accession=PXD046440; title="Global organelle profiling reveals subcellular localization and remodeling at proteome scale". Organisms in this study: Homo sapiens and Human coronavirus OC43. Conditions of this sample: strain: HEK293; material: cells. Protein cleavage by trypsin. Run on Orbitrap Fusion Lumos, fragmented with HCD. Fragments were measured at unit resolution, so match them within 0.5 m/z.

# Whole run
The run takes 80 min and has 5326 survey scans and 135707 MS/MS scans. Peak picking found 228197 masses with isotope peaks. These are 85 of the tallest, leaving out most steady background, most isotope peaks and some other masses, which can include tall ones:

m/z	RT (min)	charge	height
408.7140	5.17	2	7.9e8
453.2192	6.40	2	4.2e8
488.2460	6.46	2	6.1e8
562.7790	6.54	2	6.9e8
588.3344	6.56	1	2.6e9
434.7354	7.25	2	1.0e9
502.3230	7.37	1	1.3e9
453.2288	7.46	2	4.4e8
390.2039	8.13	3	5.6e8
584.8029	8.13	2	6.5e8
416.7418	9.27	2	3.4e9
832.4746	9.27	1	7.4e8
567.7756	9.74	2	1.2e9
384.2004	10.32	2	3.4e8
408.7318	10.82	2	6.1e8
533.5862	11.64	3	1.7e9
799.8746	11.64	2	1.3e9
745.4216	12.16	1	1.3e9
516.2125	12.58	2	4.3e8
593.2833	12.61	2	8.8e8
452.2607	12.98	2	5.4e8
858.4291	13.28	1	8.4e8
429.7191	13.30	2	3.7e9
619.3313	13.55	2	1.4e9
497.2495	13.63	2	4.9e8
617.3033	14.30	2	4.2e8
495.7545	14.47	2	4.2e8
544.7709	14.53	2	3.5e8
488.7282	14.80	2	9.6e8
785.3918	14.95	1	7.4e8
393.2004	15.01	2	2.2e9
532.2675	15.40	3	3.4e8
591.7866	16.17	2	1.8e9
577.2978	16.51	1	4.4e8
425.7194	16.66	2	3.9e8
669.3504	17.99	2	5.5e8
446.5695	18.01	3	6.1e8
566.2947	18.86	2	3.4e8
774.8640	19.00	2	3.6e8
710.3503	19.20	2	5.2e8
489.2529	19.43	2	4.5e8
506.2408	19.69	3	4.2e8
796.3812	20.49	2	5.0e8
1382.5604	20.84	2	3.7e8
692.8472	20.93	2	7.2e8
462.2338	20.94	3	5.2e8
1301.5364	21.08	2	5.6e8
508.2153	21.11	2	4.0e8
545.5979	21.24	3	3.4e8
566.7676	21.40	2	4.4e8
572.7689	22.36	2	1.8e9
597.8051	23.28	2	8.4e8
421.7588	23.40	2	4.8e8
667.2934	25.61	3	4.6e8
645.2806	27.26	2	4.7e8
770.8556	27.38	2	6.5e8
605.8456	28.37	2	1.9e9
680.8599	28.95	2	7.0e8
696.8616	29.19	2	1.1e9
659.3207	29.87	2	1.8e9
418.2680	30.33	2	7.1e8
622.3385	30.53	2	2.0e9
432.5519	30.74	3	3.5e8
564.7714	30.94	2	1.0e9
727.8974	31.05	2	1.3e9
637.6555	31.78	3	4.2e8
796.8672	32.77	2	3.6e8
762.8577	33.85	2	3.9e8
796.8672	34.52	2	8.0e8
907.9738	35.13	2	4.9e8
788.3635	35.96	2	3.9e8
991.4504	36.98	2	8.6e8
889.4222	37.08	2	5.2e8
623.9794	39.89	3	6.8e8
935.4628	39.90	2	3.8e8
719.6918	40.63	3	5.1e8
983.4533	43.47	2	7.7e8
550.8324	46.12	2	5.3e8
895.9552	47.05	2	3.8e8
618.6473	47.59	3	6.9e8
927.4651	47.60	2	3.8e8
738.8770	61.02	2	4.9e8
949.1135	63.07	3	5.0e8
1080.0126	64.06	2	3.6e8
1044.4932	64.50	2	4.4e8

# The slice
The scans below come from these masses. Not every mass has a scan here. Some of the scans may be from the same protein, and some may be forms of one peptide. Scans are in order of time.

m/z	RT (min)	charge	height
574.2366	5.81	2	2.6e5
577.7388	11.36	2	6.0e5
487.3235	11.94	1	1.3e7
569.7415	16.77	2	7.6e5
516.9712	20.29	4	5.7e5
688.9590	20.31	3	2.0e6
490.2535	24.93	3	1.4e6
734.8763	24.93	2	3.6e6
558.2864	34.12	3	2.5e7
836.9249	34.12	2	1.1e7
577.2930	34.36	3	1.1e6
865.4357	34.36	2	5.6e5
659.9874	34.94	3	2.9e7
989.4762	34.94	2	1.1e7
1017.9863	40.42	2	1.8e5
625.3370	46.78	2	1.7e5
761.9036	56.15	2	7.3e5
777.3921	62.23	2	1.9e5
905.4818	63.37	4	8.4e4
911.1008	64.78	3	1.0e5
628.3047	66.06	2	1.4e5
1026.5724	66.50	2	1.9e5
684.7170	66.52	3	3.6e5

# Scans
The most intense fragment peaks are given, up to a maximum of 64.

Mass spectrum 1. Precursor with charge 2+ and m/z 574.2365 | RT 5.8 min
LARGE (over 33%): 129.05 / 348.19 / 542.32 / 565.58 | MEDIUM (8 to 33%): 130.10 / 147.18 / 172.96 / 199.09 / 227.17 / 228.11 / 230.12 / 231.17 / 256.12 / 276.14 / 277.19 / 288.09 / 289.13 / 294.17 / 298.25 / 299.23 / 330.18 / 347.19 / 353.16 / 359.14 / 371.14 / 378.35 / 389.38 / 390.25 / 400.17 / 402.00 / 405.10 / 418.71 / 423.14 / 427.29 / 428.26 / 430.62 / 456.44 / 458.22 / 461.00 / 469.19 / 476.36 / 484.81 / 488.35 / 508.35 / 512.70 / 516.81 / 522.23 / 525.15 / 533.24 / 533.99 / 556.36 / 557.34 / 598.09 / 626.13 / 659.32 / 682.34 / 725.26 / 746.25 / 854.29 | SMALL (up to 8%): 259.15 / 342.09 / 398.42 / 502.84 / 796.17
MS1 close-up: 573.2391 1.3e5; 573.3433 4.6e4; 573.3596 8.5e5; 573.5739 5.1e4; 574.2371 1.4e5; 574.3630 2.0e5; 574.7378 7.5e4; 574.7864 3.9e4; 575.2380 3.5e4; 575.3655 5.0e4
Identified fragments:
y1: 147.18
y2: 294.17
y3: 423.14
y4: 522.23
y5: 659.32
y5²⁺: 330.18
y6: 746.25
y8²⁺: 488.35
y9²⁺: 516.81
b2: 172.96
b3: 288.09
b4: 402.00
b6: 626.13
b7: 725.26
b8: 854.29
y1-H2O: 129.05
y2-H2O: 276.14
precursor-H2O²⁺: 565.58
Best match: DGDNSHVEM(+15.99)K [99%]
Source protein: Transferrin receptor protein 1 (TFRC, P02786)

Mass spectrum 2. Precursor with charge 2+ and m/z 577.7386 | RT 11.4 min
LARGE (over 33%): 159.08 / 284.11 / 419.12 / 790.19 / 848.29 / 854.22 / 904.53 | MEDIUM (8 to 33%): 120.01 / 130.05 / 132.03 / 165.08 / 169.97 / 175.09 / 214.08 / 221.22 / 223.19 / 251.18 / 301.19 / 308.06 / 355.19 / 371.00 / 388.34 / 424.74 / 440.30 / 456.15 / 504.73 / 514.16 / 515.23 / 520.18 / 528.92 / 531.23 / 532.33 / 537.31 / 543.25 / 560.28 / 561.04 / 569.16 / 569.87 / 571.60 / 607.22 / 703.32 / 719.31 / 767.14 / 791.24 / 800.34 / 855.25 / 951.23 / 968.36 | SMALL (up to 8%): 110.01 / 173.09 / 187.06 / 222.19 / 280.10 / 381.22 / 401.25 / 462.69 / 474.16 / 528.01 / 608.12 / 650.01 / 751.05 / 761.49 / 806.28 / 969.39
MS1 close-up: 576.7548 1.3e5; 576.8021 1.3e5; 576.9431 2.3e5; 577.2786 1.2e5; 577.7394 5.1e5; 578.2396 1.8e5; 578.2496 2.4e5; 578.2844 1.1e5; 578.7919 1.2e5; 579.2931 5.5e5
Identified fragments:
y1: 175.09
y3: 419.12
y4: 520.18
y5: 607.22
y6: 767.14
y7: 854.22
y8: 968.36
b2: 301.19
y3-H2O: 401.25
b2-NH3: 284.11
b3-NH3: 371.00
y5 isotope: 608.12
y7 isotope: 855.25
y8 isotope: 969.39
Best match: WNSC(+57.02)STPM(+15.99)R [99%]
Source protein: Isoform 3 of Kinesin-like protein KIF23 (KIF23, Q02241-3)

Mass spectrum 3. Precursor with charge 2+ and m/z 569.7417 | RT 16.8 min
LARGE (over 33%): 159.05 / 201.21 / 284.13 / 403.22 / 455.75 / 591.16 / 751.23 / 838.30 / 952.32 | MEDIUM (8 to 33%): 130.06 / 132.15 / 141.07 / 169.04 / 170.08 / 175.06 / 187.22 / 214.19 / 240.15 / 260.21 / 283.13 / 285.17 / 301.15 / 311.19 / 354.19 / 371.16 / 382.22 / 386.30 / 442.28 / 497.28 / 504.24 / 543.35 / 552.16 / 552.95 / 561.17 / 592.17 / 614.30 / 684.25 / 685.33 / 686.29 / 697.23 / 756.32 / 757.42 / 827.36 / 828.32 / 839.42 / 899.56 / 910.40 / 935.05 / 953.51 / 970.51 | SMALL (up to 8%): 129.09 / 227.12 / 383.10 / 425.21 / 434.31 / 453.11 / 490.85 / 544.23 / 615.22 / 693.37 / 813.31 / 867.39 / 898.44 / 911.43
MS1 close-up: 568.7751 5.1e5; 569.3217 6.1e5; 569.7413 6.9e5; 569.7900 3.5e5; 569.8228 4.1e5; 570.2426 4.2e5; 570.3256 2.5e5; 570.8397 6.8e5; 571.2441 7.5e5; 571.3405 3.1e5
Relative to scan 2, the neutral mass is about 15.99 Da lighter. Recurring here: that scan's b2 and y1. Shifted by that mass: scan 2's y3 to 403.22, y4 to 504.24, y5 to 591.16, y6 to 751.23, y7 to 838.30.
Identified fragments:
y1: 175.06
y3: 403.22
y4: 504.24
y5: 591.16
y6: 751.23
y7: 838.30
y8: 952.32
b2: 301.15
b2-H2O: 283.13
b2-NH3: 284.13
b3-NH3: 371.16
y5 isotope: 592.17
y7 isotope: 839.42
y8 isotope: 953.51
Best match: WNSC(+57.02)STPMR [99%]
Source protein: Isoform 3 of Kinesin-like protein KIF23 (KIF23, Q02241-3)

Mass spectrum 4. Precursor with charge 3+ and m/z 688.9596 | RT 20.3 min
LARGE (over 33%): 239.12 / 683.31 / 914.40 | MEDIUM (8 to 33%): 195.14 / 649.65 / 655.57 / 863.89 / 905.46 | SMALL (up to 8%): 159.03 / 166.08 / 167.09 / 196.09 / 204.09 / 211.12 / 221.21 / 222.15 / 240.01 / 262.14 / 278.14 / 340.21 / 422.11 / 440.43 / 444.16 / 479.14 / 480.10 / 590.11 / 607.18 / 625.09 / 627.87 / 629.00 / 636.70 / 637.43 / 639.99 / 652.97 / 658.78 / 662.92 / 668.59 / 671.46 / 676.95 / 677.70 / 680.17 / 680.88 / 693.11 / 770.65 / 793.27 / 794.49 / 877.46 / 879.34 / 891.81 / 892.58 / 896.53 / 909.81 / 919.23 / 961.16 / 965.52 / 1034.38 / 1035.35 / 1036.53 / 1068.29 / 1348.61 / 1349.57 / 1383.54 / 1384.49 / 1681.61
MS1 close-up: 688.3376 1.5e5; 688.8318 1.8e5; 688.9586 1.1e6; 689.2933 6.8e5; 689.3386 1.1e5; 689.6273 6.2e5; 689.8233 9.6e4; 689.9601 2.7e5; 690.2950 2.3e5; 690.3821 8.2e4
Identified fragments:
y2: 262.14
y4: 479.14
y5: 607.18
y6: 793.27
y11: 1383.54
y16³⁺: 655.57
b2: 239.12
b3: 340.21
b11²⁺: 636.70
b11-H2O²⁺: 627.87
a2: 211.12
y16-H2O³⁺ or y16-NH3³⁺: 649.65
y4 isotope: 480.10
y11 isotope: 1384.49
Best match: THTGERPFAC(+57.02)DWQGC(+57.02)DK [99%]
Source protein: Krueppel-like factor 16 (KLF16, Q9BXK1)

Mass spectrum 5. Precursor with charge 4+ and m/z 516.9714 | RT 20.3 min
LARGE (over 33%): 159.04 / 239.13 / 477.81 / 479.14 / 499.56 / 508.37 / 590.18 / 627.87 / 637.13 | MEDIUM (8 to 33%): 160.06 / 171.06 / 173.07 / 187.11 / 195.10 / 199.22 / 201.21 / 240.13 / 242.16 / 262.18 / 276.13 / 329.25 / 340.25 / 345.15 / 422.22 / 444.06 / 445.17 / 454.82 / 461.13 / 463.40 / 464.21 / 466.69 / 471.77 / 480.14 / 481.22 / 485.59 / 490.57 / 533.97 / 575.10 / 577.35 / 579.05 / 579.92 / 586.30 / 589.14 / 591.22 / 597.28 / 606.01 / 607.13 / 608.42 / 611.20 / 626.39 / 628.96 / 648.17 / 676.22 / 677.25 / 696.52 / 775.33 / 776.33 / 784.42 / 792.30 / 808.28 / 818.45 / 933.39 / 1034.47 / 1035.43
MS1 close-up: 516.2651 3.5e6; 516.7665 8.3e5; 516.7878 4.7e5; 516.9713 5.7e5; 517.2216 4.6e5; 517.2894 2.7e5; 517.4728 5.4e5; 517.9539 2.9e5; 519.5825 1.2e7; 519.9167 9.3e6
Same neutral mass as scan 4, in a different charge state and at about the same time. Shared peaks include scan 4's b2, b3, b11²⁺, y2, y4 and y5.
Identified fragments:
y2: 262.18
y3: 422.22
y4: 479.14
y5: 607.13
b2: 239.13
b3: 340.25
b4²⁺: 199.22
b8²⁺: 464.21
b9²⁺: 499.56
b11²⁺: 637.13
y4-H2O: 461.13
y5-H2O: 589.14
y6-H2O: 775.33
y6-NH3: 776.33
b11-H2O²⁺: 627.87
y7²⁺ or b8-H2O²⁺: 454.82
imm. W: 159.04
y4 isotope: 480.14
Best match: THTGERPFAC(+57.02)DWQGC(+57.02)DK [99%]
Source protein: Krueppel-like factor 16 (KLF16, Q9BXK1)

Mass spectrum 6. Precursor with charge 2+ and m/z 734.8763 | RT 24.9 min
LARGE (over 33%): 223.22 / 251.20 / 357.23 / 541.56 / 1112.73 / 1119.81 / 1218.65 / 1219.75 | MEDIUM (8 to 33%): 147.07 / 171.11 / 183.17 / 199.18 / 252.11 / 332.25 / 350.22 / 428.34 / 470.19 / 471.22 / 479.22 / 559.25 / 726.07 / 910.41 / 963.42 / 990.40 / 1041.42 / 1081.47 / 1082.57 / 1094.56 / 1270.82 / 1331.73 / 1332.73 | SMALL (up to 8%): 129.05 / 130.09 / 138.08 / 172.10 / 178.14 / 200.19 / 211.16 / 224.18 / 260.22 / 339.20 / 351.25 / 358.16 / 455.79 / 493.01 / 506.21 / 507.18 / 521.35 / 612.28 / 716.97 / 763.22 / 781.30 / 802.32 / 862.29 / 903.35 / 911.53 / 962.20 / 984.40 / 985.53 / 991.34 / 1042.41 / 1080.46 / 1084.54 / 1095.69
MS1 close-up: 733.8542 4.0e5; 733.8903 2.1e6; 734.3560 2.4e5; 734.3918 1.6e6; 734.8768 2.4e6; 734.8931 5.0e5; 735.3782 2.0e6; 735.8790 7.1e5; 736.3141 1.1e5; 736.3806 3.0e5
Identified fragments:
y1: 147.07
y2: 260.22
y3: 357.23
y4: 428.34
y5: 559.25
y7: 802.32
y8: 903.35
y9: 990.40
y11: 1218.65
y12: 1331.73
b2: 251.20
b3: 350.22
b4: 479.22
b7: 781.30
b8: 910.41
b9: 1041.42
y1-H2O: 129.05
y3-H2O: 339.20
b3-H2O: 332.25
b10-H2O: 1094.56
a2: 223.22
a10: 1084.54
precursor-H2O²⁺: 726.07
b3 isotope: 351.25
y3 isotope: 358.16
b8 isotope: 911.53
y9 isotope: 991.34
b9 isotope: 1042.41
b10-H2O isotope: 1095.69
y11 isotope: 1219.75
y12 isotope: 1332.73
Best match: HLVESTNEMAPLK [99%]
Source protein: UDP-glucose:glycoprotein glucosyltransferase 1 (UGGT1, Q9NYU2)

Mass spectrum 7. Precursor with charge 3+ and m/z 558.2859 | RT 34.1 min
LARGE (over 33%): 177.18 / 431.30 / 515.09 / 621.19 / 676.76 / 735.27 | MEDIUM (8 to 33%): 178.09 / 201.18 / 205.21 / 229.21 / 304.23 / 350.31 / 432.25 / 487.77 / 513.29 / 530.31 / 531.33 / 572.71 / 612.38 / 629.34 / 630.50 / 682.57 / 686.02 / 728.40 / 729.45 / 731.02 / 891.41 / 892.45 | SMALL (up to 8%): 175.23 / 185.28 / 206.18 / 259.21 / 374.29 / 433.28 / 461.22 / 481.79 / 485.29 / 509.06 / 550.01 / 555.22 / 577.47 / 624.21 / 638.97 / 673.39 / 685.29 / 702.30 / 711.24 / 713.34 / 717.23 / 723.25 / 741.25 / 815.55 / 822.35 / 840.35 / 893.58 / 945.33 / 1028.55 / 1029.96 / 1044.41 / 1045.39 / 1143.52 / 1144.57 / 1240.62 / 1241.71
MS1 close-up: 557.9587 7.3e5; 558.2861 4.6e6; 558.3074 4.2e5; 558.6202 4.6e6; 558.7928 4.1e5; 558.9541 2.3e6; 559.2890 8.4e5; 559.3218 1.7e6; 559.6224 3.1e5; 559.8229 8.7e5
Identified fragments:
y1: 175.23
y3: 374.29
y4: 431.30
y6: 629.34
y7: 728.40
y8: 891.41
y9: 1028.55
y9²⁺: 515.09
y11: 1240.62
y11²⁺: 621.19
y12²⁺: 685.29
y13²⁺: 735.27
b2: 205.21
b3: 304.23
b8: 945.33
b9: 1044.41
b13²⁺: 686.02
a2: 177.18
y5-NH3 or b5-NH3: 513.29
y5 or b5: 530.31
y10²⁺ or b10²⁺: 572.71
y4 isotope: 432.25
y6 isotope: 630.50
y7 isotope: 729.45
y8 isotope: 892.45
Best match: GFVEPDHYVVVGAQR [99%]
Source protein: Transferrin receptor protein 1 (TFRC, P02786)

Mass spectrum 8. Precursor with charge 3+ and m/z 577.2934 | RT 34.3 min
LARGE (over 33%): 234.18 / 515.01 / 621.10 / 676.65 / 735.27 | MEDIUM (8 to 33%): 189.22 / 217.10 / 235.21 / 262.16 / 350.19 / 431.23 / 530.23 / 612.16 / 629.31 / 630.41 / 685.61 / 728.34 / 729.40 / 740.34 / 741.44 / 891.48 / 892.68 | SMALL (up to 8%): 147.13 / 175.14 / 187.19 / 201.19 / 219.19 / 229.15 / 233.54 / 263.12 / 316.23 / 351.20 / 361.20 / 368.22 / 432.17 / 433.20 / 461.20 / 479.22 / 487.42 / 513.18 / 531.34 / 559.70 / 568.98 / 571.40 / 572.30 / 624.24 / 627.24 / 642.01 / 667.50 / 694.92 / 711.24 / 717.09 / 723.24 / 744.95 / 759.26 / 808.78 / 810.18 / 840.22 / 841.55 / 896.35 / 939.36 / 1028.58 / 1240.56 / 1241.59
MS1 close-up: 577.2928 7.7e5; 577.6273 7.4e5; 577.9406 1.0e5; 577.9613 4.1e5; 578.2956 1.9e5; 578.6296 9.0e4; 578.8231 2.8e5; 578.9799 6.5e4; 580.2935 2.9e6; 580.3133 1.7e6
Relative to scan 7, this peptide measures about 57.02 Da heavier. The peaks in common include that scan's y7, y8, y9, y9²⁺, y11, y11²⁺, y12²⁺ and y13²⁺. Moved by the same mass: scan 7's b2 to 262.16, b3 to 361.20.
Identified fragments:
y1: 175.14
y4: 431.23
y5: 530.23
y6: 629.31
y7: 728.34
y8: 891.48
y9: 1028.58
y9²⁺: 515.01
y10²⁺: 572.30
y11: 1240.56
y11²⁺: 621.10
y12²⁺: 685.61
y13²⁺: 735.27
b2: 262.16
b3: 361.20
a2: 234.18
y4 isotope: 432.17
y5 isotope: 531.34
y6 isotope: 630.41
y7 isotope: 729.40
y11 isotope: 1241.59
Best match: (+57.02)-GFVEPDHYVVVGAQR [85%]
Source protein: Transferrin receptor protein 1 (TFRC, P02786)

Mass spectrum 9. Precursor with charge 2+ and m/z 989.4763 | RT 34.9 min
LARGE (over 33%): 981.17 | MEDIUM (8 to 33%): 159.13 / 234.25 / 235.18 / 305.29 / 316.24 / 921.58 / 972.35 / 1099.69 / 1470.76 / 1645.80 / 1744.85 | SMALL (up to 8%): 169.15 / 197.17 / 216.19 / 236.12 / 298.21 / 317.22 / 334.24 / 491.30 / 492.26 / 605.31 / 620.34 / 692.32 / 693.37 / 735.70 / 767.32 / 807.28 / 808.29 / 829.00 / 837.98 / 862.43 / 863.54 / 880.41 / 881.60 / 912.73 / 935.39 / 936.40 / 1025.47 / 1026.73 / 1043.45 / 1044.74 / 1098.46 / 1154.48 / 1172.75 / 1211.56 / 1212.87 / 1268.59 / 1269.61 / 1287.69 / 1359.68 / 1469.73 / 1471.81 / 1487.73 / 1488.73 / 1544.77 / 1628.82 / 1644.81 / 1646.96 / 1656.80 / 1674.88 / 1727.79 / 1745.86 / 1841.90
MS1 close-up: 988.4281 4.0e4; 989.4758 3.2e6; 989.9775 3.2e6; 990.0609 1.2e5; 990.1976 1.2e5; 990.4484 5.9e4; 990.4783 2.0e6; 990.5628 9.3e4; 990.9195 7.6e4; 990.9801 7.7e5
Identified fragments:
y2: 234.25
y3: 305.29
y4: 491.30
y5: 605.31
y6: 692.32
y7: 807.28
y8: 935.39
y9: 1098.46
y10: 1211.56
y14: 1644.81
b2: 235.18
b3: 334.24
b5: 492.26
b6: 620.34
b7: 767.32
b8: 880.41
b9: 1043.45
b13: 1487.73
b15: 1744.85
y2-H2O: 216.19
b3-H2O: 316.24
b8-H2O: 862.43
b9-H2O: 1025.47
b11-H2O: 1268.59
b11-NH3: 1269.61
b13-NH3: 1470.76
b14-NH3: 1656.80
b15-NH3: 1727.79
a14: 1645.80
imm. W: 159.13
b13-NH3 isotope: 1471.81
b15 isotope: 1745.86
Best match: HPVTGQFLYQDSNWASK [99%]
Source protein: Transferrin receptor protein 1 (TFRC, P02786)

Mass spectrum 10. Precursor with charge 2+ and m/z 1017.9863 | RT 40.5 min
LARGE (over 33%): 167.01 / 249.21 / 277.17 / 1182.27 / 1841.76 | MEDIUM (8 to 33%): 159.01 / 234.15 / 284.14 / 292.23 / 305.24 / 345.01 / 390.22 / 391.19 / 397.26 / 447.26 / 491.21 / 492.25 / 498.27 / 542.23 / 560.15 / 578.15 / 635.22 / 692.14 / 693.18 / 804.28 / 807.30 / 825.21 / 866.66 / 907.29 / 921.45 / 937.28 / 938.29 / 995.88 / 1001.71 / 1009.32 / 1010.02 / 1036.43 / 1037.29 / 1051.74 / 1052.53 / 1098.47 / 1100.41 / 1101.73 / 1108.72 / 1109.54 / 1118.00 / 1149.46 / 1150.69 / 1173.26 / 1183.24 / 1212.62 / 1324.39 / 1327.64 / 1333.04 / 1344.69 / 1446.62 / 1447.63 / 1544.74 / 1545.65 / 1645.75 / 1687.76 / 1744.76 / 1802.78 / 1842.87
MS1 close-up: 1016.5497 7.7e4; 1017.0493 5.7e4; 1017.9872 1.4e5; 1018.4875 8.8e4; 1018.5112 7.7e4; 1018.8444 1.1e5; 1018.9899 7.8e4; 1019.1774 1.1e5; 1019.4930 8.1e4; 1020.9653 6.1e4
Compared with scan 9, this peptide measures about 57.02 Da heavier. Recurring here: scan 9's y2, y3, y4, y6 and y9. Moved by the same mass: scan 9's b2 to 292.23, b8 to 937.28, b9 to 1100.41, b13 to 1544.74.
Identified fragments:
y2: 234.15
y3: 305.24
y4: 491.21
y6: 692.14
y9: 1098.47
b2: 292.23
b4: 492.25
b8: 937.28
b9: 1100.41
b13: 1544.74
a1: 167.01
y7 or b7-NH3: 807.30
imm. W: 159.01
b8 isotope: 938.29
b13 isotope: 1545.65
Best match: (+57.02)-HPVTGQFLYQDSNWASK [50%]; else H(+57.02)PVTGQFLYQDSNWASK [15%]
The peaks do not settle the modification site.
Source protein: Transferrin receptor protein 1 (TFRC, P02786), if the peptide is right

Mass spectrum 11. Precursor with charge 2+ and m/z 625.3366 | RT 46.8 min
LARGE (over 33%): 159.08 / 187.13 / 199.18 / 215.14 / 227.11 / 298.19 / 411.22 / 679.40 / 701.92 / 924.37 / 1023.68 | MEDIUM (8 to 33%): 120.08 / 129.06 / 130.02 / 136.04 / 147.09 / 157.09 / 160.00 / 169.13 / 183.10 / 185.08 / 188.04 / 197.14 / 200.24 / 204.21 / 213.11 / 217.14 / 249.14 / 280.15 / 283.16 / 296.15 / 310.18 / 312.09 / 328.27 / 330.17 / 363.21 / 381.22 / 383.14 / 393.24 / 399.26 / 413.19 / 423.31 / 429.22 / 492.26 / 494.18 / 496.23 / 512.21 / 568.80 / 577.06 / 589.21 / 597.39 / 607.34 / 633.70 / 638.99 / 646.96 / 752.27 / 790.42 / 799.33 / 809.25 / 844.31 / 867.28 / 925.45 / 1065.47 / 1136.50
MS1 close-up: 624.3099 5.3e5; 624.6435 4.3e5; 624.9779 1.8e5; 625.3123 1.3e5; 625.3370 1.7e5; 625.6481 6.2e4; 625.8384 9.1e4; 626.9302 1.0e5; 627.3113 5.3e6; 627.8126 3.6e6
Identified fragments:
y1: 147.09
y3: 363.21
y4: 492.26
y6: 752.27
y7: 867.28
y8: 924.37
y9: 1023.68
y9²⁺: 512.21
y10: 1136.50
y10²⁺: 568.80
b2: 227.11
b4: 383.14
y1-H2O: 129.06
y2-NH3: 217.14
a2: 199.18
a3: 298.19
imm. F: 120.08
y8 isotope: 925.45
Best match: LLVGDFIEESK [99%]
Source protein: Intermembrane lipid transfer protein VPS13D (VPS13D, Q5THJ4)

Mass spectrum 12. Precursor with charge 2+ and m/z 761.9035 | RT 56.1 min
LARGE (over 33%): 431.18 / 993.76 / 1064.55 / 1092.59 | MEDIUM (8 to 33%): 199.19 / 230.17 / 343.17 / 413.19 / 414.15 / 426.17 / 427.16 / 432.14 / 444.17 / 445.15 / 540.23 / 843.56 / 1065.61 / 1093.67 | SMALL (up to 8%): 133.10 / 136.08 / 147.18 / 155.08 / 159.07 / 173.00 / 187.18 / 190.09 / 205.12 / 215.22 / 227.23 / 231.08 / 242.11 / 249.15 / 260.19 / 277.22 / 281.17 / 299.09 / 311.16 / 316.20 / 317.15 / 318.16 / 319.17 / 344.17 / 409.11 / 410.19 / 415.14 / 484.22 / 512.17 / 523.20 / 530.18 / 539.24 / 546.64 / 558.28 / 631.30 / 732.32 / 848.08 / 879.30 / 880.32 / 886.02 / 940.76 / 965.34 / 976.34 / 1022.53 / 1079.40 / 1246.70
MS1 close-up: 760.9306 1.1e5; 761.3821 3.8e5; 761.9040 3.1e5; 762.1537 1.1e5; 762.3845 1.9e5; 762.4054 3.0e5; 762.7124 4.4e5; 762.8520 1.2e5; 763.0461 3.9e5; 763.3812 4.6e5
Identified fragments:
y1: 133.10
y2: 190.09
y3: 277.22
y5: 431.18
y6: 530.18
b4: 484.22
b5: 631.30
b6: 732.32
b7: 879.30
b8: 993.76
b9: 1092.59
b11: 1246.70
y2-NH3: 173.00
y3-NH3: 260.19
y4-H2O: 316.20
y5-H2O: 413.19
y5-NH3: 414.15
y6-H2O: 512.17
y10-NH3: 1022.53
a2: 230.17
a3: 343.17
y5-NH3 isotope: 415.14
y5 isotope: 432.14
b9 isotope: 1093.67
Best match: RTLLFTFNVPGSGN [99%]
Source protein: PAT complex subunit CCDC47 (CCDC47, Q96A33)

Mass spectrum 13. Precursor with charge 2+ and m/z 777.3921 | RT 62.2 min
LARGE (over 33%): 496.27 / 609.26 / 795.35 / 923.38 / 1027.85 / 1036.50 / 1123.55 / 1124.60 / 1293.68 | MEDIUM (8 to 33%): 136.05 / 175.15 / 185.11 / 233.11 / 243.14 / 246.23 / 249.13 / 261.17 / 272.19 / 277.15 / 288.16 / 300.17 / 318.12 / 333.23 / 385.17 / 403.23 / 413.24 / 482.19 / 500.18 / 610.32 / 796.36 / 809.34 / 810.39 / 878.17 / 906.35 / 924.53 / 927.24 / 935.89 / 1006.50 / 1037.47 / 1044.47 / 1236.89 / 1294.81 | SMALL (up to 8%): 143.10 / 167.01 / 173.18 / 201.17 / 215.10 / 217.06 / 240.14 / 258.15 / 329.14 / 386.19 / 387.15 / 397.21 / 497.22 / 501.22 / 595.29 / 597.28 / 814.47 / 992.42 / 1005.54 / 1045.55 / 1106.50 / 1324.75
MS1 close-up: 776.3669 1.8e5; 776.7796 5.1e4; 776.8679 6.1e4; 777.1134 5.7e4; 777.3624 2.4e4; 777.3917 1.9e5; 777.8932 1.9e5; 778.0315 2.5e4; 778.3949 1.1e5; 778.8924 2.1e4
Identified fragments:
y1: 175.15
y2: 246.23
y3: 333.23
y4: 496.27
y5: 609.26
y6: 795.35
y7: 923.38
y8: 1036.50
y9: 1123.55
y11: 1293.68
b2: 261.17
b3: 318.12
y7-NH3: 906.35
y9-NH3: 1106.50
b2-H2O: 243.14
b3-H2O: 300.17
b4-H2O: 413.24
b5-H2O: 500.18
a2: 233.11
a4: 403.23
imm. Y: 136.05
y4 isotope: 497.22
b5-H2O isotope: 501.22
y5 isotope: 610.32
y6 isotope: 796.36
y7 isotope: 924.53
y8 isotope: 1037.47
y9 isotope: 1124.60
y11 isotope: 1294.81
Best match: EMGLSLQWLYSAR [99%]
Source protein: Transferrin receptor protein 1 (TFRC, P02786)

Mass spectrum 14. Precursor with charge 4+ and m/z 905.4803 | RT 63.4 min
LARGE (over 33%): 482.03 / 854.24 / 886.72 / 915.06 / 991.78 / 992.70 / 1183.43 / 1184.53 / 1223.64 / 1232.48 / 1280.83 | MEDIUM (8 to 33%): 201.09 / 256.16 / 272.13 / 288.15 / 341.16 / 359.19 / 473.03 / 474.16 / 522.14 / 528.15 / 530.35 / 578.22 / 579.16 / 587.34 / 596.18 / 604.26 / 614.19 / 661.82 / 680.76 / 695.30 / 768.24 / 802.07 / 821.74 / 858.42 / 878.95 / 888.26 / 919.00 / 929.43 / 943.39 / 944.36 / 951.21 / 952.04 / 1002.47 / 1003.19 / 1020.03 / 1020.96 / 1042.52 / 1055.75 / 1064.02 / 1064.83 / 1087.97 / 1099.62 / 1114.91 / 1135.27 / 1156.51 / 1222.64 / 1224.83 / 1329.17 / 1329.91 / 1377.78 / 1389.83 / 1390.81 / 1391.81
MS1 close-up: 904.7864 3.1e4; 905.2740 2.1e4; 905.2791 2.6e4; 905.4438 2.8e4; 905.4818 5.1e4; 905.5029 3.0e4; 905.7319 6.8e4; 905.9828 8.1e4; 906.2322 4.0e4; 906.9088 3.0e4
Identified fragments: -
Best match: unassigned

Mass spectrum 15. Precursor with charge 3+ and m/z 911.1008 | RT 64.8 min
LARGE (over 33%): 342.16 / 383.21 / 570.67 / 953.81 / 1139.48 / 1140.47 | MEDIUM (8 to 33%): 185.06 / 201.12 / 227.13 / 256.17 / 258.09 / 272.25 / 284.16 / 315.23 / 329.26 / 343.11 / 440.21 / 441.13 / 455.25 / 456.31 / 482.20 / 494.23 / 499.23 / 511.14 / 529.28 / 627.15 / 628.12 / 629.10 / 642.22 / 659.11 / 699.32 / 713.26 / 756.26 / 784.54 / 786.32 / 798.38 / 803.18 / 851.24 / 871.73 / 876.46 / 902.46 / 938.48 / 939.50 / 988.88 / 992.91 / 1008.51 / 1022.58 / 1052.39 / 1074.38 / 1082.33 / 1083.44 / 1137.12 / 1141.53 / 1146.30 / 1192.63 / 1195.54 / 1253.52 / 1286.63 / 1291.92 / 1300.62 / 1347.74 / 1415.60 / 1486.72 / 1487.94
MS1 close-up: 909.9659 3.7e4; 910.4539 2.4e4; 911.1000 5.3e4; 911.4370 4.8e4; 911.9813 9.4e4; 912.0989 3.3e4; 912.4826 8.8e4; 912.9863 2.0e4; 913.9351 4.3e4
Identified fragments:
y4: 494.23
y6: 756.26
b3: 258.09
b4: 329.26
b6: 529.28
b7: 642.22
b8: 713.26
b9: 784.54
b13²⁺: 570.67
b21²⁺: 988.88
y10-H2O: 1139.48
b5-H2O: 440.21
b6-H2O: 511.14
Best match: EGAAEALAAGADIAEFSVGGM(+57.02)DFSLFK [20%]; else EGAAEALAAGAD(+57.02)IAEFSVGGMDFSLFK [5%]; else EGAAEALAAGADIAE(+57.02)FSVGGMDFSLFK [5%]
The peaks do not settle the modification site.
Source protein: UDP-glucose:glycoprotein glucosyltransferase 1 (UGGT1, Q9NYU2), if the peptide is right

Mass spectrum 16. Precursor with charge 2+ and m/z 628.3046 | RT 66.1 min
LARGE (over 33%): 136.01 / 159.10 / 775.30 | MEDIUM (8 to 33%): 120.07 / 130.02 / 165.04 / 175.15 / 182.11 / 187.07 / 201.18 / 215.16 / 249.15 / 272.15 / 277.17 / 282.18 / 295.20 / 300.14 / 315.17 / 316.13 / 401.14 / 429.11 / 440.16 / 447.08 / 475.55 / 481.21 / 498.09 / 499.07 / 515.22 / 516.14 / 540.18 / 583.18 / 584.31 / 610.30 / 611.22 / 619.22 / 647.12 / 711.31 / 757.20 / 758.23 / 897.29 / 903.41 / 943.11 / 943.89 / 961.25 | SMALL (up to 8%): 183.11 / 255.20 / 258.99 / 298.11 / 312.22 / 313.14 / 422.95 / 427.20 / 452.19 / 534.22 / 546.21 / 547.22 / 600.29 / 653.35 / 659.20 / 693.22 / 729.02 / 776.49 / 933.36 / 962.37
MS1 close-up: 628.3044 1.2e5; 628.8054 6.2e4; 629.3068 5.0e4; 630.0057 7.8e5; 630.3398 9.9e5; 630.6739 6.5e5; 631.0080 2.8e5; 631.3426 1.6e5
Identified fragments:
y1: 182.11
y2: 295.20
y3: 481.21
b4: 447.08
b5: 534.22
b6: 647.12
b7: 775.30
b8: 961.25
b2-H2O: 258.99
b3-H2O: 316.13
b4-H2O: 429.11
b5-H2O: 516.14
b7-H2O: 757.20
a2: 249.15
a8: 933.36
b2 or y2-H2O: 277.17
precursor-H2O²⁺: 619.22
imm. Y: 136.01
imm. W: 159.10
b7-H2O isotope: 758.23
b7 isotope: 776.49
Best match: EM(+15.99)GLSLQWLY [99%]
Source protein: Transferrin receptor protein 1 (TFRC, P02786)

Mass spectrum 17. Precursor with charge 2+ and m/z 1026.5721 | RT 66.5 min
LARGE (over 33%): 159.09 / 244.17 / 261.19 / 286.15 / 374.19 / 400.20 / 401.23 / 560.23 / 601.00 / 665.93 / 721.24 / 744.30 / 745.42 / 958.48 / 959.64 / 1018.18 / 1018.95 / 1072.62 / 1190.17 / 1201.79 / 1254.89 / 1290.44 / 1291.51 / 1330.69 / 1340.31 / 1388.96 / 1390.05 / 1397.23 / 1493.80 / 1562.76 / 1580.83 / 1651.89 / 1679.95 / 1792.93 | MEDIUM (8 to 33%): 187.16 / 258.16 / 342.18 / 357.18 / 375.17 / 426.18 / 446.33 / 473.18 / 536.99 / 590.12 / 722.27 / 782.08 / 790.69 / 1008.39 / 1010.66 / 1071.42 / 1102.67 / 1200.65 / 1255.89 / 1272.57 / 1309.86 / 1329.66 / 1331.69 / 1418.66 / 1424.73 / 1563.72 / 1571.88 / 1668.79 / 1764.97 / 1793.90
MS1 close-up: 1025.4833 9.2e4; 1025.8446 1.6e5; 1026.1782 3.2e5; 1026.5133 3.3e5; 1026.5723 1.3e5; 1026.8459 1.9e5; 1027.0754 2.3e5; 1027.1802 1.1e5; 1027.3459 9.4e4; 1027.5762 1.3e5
Identified fragments:
y2: 261.19
y3: 374.19
y4: 473.18
y5: 560.23
b6: 744.30
b8: 958.48
b9: 1071.42
b10: 1200.65
b10²⁺: 601.00
b11: 1329.66
b13²⁺: 790.69
y3-NH3: 357.18
y15-H2O: 1764.97
Best match: RIVLFDTLLEEYSVLNK [99%]
Source protein: CAAX prenyl protease 1 homolog (ZMPSTE24, O75844)

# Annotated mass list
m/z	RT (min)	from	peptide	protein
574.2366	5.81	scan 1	DGDNSHVEM(+15.99)K	TFRC
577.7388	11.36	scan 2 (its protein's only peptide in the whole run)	WNSC(+57.02)STPM(+15.99)R	KIF23 (rests on one peptide)
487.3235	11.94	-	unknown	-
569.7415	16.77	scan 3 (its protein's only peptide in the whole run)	WNSC(+57.02)STPMR	KIF23 (rests on one peptide)
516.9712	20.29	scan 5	THTGERPFAC(+57.02)DWQGC(+57.02)DK	KLF16
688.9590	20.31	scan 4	THTGERPFAC(+57.02)DWQGC(+57.02)DK	KLF16
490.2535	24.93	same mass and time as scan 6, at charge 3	HLVESTNEMAPLK	UGGT1
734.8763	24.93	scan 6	HLVESTNEMAPLK	UGGT1
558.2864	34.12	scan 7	GFVEPDHYVVVGAQR	TFRC
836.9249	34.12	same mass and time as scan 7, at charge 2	GFVEPDHYVVVGAQR	TFRC
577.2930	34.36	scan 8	(+57.02)-GFVEPDHYVVVGAQR	TFRC
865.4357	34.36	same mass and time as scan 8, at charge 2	(+57.02)-GFVEPDHYVVVGAQR	TFRC
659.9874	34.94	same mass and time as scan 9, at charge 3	HPVTGQFLYQDSNWASK	TFRC
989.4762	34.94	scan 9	HPVTGQFLYQDSNWASK	TFRC
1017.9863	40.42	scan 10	(+57.02)-HPVTGQFLYQDSNWASK (uncertain)	TFRC, if the peptide is right
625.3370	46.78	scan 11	LLVGDFIEESK	VPS13D
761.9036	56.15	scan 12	RTLLFTFNVPGSGN	CCDC47
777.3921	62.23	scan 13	EMGLSLQWLYSAR	TFRC
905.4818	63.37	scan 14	unknown	-
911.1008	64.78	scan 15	EGAAEALAAGADIAEFSVGGM(+57.02)DFSLFK (only a guess)	UGGT1, if the peptide is right
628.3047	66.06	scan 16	EM(+15.99)GLSLQWLY	TFRC
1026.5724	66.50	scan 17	RIVLFDTLLEEYSVLNK	ZMPSTE24
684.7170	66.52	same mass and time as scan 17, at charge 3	RIVLFDTLLEEYSVLNK	ZMPSTE24

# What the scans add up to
- Scans 1, 7, 8, 9, 13 and 16: 5 peptides of Transferrin receptor protein 1 (TFRC, P02786). These scans cover residues 30-39, 395-409, 515-531 and 634-646 of its 760 residues. Scan 10 may belong here too.